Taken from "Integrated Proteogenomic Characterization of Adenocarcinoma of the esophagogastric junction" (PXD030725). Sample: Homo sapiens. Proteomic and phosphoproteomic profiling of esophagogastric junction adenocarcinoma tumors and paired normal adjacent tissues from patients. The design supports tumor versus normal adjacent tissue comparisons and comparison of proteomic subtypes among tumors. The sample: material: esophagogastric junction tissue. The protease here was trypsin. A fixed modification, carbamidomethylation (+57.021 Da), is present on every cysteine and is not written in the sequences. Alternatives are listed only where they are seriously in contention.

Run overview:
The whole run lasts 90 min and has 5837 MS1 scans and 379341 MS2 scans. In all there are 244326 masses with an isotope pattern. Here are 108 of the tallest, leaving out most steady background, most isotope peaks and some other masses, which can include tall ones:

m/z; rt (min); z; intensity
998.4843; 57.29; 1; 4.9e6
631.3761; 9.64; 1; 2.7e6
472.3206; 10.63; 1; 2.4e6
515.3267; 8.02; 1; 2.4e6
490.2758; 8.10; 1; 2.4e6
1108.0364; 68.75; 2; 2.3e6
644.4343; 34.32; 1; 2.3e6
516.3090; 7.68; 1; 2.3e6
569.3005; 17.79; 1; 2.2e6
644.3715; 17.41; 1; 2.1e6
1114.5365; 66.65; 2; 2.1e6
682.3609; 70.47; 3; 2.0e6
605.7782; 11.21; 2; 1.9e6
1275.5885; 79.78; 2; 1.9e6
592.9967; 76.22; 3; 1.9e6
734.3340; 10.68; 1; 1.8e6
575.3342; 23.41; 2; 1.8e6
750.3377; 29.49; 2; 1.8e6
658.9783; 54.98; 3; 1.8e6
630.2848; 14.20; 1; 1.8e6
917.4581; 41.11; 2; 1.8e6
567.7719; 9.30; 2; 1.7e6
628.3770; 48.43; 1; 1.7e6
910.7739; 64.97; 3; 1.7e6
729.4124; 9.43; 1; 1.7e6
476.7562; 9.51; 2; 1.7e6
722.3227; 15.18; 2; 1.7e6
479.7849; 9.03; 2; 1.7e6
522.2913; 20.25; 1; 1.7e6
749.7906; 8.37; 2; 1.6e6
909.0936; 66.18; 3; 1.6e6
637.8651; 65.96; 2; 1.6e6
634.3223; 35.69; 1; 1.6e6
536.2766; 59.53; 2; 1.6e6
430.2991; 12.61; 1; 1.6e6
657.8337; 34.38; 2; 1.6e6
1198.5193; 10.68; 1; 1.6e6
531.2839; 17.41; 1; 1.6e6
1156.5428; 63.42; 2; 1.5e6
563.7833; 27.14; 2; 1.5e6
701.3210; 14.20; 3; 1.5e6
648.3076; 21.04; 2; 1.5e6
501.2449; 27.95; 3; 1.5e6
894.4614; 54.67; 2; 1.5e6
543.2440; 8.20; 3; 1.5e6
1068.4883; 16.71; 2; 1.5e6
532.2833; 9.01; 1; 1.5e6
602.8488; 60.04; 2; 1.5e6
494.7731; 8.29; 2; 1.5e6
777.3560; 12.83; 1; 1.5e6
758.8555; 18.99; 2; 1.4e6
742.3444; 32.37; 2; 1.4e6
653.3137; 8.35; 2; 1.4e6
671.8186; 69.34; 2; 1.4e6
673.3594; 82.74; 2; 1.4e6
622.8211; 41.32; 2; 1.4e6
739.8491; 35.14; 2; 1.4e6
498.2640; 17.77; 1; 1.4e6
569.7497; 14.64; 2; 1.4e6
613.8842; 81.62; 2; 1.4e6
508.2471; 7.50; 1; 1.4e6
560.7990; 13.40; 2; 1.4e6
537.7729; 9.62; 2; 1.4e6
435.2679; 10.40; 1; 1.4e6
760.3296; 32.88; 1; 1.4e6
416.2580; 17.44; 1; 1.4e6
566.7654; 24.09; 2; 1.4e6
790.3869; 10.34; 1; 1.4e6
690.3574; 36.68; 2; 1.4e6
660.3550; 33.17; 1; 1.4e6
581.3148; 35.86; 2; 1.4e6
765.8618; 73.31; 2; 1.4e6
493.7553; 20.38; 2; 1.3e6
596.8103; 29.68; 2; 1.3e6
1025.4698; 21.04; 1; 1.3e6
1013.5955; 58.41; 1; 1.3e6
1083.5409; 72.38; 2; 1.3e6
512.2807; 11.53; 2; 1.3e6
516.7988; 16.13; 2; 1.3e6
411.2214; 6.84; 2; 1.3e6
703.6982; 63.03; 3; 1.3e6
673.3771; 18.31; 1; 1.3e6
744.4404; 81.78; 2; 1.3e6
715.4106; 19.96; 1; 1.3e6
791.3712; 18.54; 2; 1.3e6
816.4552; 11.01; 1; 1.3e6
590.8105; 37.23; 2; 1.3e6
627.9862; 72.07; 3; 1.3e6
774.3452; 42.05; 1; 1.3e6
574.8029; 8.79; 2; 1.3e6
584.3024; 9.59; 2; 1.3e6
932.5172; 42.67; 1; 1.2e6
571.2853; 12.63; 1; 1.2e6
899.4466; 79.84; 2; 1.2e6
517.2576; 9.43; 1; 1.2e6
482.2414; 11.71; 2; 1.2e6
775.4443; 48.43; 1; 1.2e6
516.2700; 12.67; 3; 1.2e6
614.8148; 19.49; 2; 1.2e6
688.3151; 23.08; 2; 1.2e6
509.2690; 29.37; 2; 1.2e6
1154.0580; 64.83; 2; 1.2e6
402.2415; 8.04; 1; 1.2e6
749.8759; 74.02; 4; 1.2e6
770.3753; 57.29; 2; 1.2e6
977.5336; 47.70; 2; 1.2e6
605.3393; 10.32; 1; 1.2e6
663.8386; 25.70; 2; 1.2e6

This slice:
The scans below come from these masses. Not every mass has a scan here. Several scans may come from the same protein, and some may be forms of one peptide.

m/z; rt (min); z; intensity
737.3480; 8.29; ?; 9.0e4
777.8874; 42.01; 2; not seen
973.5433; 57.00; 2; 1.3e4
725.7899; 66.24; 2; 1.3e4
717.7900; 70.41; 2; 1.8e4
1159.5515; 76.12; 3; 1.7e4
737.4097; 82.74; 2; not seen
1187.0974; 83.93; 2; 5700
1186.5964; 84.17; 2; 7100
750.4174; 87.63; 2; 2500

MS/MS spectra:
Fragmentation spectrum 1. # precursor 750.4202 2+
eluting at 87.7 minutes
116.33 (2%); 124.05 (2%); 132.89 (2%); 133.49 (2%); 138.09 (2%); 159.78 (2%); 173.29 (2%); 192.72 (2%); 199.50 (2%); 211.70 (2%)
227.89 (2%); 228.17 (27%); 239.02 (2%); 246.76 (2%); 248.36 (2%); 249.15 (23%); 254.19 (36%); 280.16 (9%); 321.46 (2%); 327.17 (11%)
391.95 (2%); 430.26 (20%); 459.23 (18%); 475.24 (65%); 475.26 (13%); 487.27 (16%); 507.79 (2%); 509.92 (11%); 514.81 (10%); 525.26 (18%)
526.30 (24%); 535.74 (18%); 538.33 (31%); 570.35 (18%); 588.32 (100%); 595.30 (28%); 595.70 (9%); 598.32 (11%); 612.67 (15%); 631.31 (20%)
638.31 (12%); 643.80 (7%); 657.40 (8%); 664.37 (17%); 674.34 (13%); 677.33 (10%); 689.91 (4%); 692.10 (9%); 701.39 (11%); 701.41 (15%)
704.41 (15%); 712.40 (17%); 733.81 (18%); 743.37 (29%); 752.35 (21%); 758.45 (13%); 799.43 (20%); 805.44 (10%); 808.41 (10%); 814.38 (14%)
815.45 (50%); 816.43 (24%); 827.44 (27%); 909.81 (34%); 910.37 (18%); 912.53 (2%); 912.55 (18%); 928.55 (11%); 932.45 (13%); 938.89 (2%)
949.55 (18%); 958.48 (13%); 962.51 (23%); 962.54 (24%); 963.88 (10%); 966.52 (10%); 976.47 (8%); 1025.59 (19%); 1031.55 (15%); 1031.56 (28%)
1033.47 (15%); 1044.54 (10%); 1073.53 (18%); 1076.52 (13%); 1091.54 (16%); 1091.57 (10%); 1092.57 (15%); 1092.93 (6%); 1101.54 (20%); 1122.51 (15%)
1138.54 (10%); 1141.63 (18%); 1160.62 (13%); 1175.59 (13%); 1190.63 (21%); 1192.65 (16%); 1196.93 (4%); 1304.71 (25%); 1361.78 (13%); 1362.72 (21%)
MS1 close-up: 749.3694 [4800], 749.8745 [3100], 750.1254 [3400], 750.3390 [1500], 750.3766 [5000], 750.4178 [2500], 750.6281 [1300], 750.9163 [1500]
Possible sequences:
- [Delta:H(2)C(2)]-LGLVEFNILWNR (85%)
Source protein: Calpain-1 catalytic subunit (CAPN1, P07384)
Peak labels: 475.24 is y(3), 588.32 is y(4), 701.41 is y(5), 815.45 is y(6), 962.51 is y(7), 1091.57 is y(8), 1190.63 is y(9), 538.33 is b(5), 799.43 is b(7), 912.53 is b(8), 1025.59 is b(9)

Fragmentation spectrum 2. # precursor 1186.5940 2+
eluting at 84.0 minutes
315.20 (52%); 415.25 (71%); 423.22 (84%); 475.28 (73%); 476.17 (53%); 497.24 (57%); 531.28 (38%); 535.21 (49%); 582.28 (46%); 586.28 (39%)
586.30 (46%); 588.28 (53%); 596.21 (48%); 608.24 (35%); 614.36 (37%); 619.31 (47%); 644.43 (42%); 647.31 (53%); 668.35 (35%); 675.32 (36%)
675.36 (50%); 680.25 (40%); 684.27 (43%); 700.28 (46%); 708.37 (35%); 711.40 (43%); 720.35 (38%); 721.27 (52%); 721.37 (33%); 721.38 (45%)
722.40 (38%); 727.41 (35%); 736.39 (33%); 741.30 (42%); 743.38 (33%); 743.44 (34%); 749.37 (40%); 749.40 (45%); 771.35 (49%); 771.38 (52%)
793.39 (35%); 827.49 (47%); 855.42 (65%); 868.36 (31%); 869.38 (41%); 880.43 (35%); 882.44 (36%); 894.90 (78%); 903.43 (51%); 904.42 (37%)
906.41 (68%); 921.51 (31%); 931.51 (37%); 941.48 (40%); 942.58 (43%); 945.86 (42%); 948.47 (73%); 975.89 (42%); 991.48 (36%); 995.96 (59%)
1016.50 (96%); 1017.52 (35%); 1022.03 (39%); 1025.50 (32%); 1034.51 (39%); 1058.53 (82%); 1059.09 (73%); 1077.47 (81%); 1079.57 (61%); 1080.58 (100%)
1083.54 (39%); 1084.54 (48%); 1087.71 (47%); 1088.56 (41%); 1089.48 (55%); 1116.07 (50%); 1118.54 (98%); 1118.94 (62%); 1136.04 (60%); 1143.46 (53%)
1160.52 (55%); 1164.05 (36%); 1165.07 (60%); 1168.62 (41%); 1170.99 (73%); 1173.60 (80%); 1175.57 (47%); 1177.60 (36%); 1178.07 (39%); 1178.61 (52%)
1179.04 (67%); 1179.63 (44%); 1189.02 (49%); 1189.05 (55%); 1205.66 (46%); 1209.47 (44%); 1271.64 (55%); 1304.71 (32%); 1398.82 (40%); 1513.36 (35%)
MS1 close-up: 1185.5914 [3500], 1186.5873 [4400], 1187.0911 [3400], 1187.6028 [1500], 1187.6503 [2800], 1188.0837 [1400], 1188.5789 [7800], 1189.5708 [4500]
Possible sequences:
- GSLLGCSIDISSVLDM[Oxidation]EAITFK (90%)
Source protein: Calpain-1 catalytic subunit (CAPN1, P07384)
Peak labels: 855.42 is y(7), 1083.54 is y(9), 588.28 is b(6), 675.32 is b(7), 903.43 is b(9), 1016.50 is b(10), 1271.64 is b(13)-H2O, 1177.60 is prec-H2O^2+, 1178.07 is prec-NH3^2+, 1084.54 is y(9) iso1

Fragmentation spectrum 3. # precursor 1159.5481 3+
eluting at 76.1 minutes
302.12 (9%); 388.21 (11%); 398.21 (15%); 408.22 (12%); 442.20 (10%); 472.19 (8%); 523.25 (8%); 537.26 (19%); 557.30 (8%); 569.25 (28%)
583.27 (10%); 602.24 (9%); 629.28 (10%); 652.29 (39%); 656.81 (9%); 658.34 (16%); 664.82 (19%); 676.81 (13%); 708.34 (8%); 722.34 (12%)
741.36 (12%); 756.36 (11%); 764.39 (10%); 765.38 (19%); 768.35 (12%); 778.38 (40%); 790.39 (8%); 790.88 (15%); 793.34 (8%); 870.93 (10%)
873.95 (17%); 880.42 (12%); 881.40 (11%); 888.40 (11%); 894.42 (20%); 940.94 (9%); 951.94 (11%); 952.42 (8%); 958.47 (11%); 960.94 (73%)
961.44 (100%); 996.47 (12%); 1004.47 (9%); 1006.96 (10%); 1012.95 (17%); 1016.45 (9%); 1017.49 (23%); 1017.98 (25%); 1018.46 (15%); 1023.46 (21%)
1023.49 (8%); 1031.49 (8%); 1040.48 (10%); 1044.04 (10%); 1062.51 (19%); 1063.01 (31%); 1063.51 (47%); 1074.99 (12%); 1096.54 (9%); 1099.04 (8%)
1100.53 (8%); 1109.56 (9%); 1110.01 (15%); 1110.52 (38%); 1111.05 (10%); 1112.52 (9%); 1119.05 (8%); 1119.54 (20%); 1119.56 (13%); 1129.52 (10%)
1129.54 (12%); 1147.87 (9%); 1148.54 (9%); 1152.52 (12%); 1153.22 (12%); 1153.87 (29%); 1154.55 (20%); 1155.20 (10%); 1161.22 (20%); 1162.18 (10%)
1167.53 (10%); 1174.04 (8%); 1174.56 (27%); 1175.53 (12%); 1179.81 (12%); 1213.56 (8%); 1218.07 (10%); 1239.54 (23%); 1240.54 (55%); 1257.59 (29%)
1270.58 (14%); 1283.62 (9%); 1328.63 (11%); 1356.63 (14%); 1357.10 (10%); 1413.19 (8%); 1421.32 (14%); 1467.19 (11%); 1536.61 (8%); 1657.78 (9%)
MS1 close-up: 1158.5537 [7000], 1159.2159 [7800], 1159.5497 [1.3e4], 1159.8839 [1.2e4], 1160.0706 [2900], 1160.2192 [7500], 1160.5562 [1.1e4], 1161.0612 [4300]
Possible sequences:
- SAGTVELDDQIQANLPDEQVLSEEEIDENFK at M+1 (85%)
Source protein: Calpain-1 catalytic subunit (CAPN1, P07384)
Peak labels: 408.22 is y(3), 537.26 is y(4), 652.29 is y(5), 765.38 is y(6), 894.42 is y(7), 1023.46 is y(8), 1152.52 is y(9), 1239.54 is y(10), 676.81 is y(11)^2+, 790.39 is y(13)^2+, 960.94 is y(16)^2+, 1017.49 is y(17)^2+, 1110.01 is y(19)^2+, 1174.04 is y(20)^2+, 658.34 is b(7), 888.40 is b(9), 1016.45 is b(10), 1129.54 is b(11), 1257.59 is b(12), 1328.63 is b(13), 951.94 is y(16)-H2O^2+, 952.42 is y(16)-NH3^2+, 398.21 is b(5)-H2O, 1112.52 is b(11)-NH3, 1153.22 is prec-H2O^3+, 790.88 is y(13)^2+ iso1, 961.44 is y(16)^2+ iso1, 1174.56 is y(20)^2+ iso1, 1240.54 is y(10) iso1

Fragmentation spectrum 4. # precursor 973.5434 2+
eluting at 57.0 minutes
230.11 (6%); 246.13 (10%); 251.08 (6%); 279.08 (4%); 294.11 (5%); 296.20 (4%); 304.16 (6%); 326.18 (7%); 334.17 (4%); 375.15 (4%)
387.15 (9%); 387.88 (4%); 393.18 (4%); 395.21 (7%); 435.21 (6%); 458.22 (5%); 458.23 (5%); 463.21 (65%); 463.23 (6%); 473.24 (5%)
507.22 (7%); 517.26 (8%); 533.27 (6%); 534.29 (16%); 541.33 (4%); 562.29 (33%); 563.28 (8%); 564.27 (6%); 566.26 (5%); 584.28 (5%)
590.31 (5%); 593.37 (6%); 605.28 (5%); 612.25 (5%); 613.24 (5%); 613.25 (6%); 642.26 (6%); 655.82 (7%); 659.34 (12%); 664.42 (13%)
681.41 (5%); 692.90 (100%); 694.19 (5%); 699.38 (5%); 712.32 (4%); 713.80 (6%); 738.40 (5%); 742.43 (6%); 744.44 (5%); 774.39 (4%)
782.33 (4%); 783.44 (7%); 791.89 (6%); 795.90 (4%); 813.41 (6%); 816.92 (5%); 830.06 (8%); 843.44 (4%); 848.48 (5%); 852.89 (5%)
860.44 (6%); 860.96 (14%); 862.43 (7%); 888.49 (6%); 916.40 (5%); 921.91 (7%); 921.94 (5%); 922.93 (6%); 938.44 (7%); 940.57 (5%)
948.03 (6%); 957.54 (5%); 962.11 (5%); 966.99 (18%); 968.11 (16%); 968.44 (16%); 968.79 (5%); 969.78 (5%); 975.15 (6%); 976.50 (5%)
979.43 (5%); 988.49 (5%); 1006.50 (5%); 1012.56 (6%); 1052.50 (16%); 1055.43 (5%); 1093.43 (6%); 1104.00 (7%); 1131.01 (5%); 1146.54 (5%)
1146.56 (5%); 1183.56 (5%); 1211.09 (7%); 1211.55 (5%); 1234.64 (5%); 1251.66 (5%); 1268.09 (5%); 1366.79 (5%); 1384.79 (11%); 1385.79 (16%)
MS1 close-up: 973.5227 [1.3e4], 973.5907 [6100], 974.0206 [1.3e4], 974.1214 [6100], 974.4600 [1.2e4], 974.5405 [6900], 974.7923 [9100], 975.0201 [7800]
Possible sequences:
- AVYEVPPELVGQPAVHLK (55%)
Source protein: Calpain-1 catalytic subunit (CAPN1, P07384), if the peptide is right
Peak labels: 664.42 is y(6), 1384.79 is y(13), 692.90 is y(13)^2+, 742.43 is y(14)^2+, 888.49 is y(16)^2+, 334.17 is b(3), 463.21 is b(4), 562.29 is b(5), 659.34 is b(6), 1366.79 is y(13)-H2O, 534.29 is a(5), 1385.79 is y(13) iso1

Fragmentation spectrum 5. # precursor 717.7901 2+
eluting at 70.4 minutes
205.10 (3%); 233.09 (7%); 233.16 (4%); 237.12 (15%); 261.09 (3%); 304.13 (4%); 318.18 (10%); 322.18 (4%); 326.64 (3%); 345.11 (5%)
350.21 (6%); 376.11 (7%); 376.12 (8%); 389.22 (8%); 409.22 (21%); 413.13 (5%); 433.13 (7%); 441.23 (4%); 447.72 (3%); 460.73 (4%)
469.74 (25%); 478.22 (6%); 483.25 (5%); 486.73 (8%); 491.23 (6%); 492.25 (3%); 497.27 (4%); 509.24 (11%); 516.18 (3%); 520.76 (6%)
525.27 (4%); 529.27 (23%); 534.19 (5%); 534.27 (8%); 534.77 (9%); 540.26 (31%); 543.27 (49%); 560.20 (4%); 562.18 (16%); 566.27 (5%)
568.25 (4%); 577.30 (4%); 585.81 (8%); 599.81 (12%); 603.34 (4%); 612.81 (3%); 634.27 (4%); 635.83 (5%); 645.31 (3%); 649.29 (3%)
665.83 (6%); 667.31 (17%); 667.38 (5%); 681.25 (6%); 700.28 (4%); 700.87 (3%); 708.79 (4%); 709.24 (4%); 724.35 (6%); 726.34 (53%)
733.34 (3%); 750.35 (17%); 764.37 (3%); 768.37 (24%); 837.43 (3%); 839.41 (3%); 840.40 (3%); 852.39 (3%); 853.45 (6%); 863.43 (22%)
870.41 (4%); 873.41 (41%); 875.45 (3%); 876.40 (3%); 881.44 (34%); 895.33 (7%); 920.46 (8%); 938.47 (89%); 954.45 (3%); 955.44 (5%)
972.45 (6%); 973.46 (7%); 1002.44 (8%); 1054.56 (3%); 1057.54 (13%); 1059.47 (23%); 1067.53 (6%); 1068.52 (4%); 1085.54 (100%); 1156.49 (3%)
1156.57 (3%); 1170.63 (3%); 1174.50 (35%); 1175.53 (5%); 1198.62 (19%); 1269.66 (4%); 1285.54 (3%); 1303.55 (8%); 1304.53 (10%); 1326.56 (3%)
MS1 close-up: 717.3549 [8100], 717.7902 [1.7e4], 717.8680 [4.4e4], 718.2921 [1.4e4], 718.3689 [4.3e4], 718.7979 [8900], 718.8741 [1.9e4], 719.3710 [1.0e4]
Possible sequences:
- MEDGEFWMSFR (99%)
Source protein: Calpain-1 catalytic subunit (CAPN1, P07384)
Peak labels: 322.18 is y(2), 409.22 is y(3), 540.26 is y(4), 726.34 is y(5), 873.41 is y(6), 1002.44 is y(7), 1059.47 is y(8), 1174.50 is y(9), 1303.55 is y(10), 261.09 is b(2), 376.11 is b(3), 433.13 is b(4), 562.18 is b(5), 709.24 is b(6), 895.33 is b(7), 1156.49 is y(9)-H2O, 1285.54 is y(10)-H2O, 233.09 is a(2), 534.19 is a(5), 681.25 is a(6), 708.79 is prec-H2O^2+

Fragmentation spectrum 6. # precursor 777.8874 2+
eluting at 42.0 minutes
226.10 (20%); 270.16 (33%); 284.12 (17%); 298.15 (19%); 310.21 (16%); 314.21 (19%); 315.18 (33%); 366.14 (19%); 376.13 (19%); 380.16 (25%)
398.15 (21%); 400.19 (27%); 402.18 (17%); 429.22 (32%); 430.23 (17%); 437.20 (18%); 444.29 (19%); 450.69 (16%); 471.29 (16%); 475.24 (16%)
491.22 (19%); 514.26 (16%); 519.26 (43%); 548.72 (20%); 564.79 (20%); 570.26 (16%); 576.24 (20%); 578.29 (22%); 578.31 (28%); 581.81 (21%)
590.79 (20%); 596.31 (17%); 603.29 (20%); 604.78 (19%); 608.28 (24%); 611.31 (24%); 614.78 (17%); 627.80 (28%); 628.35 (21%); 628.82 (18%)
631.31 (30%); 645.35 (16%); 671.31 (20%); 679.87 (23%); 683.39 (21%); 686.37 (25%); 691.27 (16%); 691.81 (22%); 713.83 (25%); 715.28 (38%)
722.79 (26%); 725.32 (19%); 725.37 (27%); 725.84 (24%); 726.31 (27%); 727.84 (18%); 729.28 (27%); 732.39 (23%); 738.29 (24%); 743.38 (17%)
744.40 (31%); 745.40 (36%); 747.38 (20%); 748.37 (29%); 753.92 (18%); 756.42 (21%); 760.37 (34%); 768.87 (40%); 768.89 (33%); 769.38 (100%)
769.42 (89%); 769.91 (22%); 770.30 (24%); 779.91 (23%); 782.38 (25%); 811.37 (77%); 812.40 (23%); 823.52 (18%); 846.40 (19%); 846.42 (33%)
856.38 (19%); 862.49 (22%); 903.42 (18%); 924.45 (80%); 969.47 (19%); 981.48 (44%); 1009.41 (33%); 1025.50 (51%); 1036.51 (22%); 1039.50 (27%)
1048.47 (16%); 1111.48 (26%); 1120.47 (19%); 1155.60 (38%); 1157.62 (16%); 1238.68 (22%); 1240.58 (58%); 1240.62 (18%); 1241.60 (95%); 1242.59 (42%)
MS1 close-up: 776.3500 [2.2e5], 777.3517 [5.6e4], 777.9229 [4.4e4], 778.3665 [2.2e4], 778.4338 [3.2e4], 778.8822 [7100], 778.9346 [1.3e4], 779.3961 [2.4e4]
Possible sequences:
- KWNTTLYEGTWR (99%)
Source protein: Calpain-1 catalytic subunit (CAPN1, P07384)
Peak labels: 519.26 is y(4), 811.37 is y(6), 924.45 is y(7), 1025.50 is y(8), 1240.58 is y(10), 713.83 is y(11)^2+, 315.18 is b(2), 429.22 is b(3), 631.31 is b(5), 744.40 is b(6), 1036.51 is b(8), 298.15 is b(2)-NH3, 768.89 is prec-H2O^2+, 769.38 is prec-NH3^2+, 430.23 is int. NTTL

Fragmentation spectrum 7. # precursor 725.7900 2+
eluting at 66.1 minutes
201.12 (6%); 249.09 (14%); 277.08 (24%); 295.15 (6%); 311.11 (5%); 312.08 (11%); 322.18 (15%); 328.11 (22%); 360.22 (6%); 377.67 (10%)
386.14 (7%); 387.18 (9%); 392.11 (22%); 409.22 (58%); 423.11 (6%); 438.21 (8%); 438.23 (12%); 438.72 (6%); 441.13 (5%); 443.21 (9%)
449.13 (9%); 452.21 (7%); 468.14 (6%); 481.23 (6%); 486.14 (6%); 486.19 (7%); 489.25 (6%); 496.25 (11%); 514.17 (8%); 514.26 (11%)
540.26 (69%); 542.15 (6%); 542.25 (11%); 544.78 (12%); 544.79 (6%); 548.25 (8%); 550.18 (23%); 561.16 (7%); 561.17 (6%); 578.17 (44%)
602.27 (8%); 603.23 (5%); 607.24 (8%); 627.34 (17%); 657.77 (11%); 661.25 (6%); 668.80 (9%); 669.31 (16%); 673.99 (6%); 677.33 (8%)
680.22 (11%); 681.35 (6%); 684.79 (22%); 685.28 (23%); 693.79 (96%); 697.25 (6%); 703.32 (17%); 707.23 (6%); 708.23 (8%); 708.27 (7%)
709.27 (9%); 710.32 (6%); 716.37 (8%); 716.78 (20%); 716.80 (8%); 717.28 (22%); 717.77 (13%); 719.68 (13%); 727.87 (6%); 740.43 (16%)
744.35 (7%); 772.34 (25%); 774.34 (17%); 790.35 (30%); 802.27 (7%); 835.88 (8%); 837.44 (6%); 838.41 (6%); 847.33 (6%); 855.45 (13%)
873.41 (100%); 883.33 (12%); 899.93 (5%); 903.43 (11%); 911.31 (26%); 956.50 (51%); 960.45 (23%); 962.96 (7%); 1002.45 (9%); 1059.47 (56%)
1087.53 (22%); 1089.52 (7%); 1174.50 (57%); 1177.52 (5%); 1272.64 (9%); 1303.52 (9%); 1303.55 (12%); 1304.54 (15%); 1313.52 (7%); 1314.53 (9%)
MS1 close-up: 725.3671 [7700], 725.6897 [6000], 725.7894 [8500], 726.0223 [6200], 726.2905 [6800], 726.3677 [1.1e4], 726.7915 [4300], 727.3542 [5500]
Against scan 5, the neutral mass is about 16.00 Da heavier. Recurring here: that scan's y(2), y(3), y(4), y(6), y(7), y(8), y(9) and y(10). Shifted by that mass: scan 5's b(2) to 277.08, b(3) to 392.11, b(4) to 449.13, b(5) to 578.17, b(7) to 911.31.
Possible sequences:
- M[Oxidation]EDGEFWMSFR (99%)
Source protein: Calpain-1 catalytic subunit (CAPN1, P07384)
Peak labels: 322.18 is y(2), 409.22 is y(3), 540.26 is y(4), 873.41 is y(6), 1002.45 is y(7), 1059.47 is y(8), 1174.50 is y(9), 1303.55 is y(10), 277.08 is b(2), 392.11 is b(3), 449.13 is b(4), 578.17 is b(5), 911.31 is b(7), 328.11 is b(3)-CH4SO, 514.17 is b(5)-CH4SO, 707.23 is b(6)-H2O, 847.33 is b(7)-CH4SO, 249.09 is a(2), 550.18 is a(5), 883.33 is a(7), 693.79 is prec-CH4SO^2+, 716.78 is prec-H2O^2+, 717.28 is prec-NH3^2+, 1304.54 is y(10) iso1

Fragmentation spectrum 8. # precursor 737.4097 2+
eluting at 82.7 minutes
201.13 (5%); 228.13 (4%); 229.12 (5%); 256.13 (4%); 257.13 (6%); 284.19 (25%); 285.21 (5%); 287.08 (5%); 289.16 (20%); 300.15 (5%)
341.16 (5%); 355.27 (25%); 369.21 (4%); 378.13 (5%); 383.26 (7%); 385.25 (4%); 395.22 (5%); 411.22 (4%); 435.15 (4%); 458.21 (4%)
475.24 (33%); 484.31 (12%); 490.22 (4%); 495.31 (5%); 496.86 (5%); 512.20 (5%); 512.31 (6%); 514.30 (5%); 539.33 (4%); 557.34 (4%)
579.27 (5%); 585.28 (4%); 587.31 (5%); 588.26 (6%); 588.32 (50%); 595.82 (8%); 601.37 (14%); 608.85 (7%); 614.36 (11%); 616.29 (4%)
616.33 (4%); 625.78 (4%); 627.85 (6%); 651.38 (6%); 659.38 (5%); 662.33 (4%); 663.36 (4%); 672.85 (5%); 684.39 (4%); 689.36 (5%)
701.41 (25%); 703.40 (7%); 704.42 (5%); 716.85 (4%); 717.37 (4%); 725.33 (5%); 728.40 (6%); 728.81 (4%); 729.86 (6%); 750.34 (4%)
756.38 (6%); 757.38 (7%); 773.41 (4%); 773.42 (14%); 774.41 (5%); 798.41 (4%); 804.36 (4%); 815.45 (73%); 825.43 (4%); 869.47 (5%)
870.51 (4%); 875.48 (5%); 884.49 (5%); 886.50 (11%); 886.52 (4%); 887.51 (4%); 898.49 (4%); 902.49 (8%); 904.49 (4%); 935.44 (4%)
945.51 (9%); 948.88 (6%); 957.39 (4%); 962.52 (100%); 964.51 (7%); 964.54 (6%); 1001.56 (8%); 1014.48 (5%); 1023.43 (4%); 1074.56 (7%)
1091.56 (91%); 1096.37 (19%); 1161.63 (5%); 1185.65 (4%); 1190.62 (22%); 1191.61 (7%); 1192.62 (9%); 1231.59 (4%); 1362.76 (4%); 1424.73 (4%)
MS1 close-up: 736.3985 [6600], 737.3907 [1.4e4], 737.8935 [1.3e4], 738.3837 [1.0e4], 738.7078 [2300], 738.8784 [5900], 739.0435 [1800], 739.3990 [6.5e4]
Compared with scan 1, the neutral mass is about 26.02 Da lighter. Shared peaks include that scan's y(3), y(4), y(5), y(6), y(7), y(8) and y(9). Moved by the same mass: scan 1's b(5) to 512.31, b(7) to 773.42, b(8) to 886.50.
Possible sequences:
- LGLVEFNILWNR (99%)
Source protein: Calpain-1 catalytic subunit (CAPN1, P07384)
Peak labels: 289.16 is y(2), 475.24 is y(3), 588.32 is y(4), 701.41 is y(5), 815.45 is y(6), 962.52 is y(7), 1091.56 is y(8), 1190.62 is y(9), 595.82 is y(9)^2+, 284.19 is b(3), 383.26 is b(4), 512.31 is b(5), 659.38 is b(6), 773.42 is b(7), 886.50 is b(8), 1185.65 is b(10), 458.21 is y(3)-NH3, 684.39 is y(5)-NH3, 798.41 is y(6)-NH3, 945.51 is y(7)-NH3, 587.31 is y(9)-NH3^2+, 756.38 is b(7)-NH3, 869.47 is b(8)-NH3, 355.27 is a(4), 728.40 is prec-H2O^2+, 228.13 is int. NI, 229.12 is int. VE, 490.22 is int. VEFN

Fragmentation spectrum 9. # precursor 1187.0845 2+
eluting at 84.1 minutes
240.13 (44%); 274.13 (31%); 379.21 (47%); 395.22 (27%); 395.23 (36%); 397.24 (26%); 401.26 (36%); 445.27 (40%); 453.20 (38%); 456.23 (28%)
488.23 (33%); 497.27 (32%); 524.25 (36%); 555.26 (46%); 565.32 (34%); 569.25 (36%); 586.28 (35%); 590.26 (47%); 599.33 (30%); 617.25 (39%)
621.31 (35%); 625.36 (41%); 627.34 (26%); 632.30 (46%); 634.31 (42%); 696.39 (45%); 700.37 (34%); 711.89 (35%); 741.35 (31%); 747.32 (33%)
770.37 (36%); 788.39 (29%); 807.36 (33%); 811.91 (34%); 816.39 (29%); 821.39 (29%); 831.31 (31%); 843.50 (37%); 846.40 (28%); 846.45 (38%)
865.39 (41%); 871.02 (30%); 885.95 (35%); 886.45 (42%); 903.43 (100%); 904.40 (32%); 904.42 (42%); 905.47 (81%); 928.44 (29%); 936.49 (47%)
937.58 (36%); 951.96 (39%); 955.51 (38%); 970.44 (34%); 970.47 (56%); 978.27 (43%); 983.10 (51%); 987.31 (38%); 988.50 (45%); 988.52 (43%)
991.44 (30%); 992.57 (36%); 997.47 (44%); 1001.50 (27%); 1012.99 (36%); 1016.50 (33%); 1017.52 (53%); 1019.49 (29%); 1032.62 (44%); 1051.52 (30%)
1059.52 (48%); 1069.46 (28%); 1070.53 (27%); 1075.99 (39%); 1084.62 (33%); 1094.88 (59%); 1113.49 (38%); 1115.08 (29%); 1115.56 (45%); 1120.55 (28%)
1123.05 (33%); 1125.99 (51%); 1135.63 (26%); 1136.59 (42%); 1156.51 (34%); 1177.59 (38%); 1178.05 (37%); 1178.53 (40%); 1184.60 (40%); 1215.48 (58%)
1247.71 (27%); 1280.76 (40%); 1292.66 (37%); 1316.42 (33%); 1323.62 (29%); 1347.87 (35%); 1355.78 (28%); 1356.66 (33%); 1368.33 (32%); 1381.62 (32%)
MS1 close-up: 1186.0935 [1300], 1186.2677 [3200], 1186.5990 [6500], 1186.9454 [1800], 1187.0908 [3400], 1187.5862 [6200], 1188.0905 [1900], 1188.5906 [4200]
Possible sequences: unidentified

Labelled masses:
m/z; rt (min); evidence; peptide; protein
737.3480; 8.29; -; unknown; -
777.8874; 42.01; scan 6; KWNTTLYEGTWR; CAPN1
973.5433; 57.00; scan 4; AVYEVPPELVGQPAVHLK (uncertain); CAPN1, if the peptide is right
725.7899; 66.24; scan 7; M[Oxidation]EDGEFWMSFR; CAPN1
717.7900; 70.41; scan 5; MEDGEFWMSFR; CAPN1
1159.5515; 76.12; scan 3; SAGTVELDDQIQANLPDEQVLSEEEIDENFK at M+1; CAPN1
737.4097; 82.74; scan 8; LGLVEFNILWNR; CAPN1
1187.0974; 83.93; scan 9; unknown; -
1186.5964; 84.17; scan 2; GSLLGCSIDISSVLDM[Oxidation]EAITFK; CAPN1
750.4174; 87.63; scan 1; [Delta:H(2)C(2)]-LGLVEFNILWNR; CAPN1

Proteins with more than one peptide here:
- Scans 1, 2, 3, 5, 6, 7 and 8: 5 peptides of Calpain-1 catalytic subunit (CAPN1, P07384). These scans cover residues 245-266, 329-339, 365-376, 518-548 and 605-616 of its 714 residues. Scan 4 may belong here too.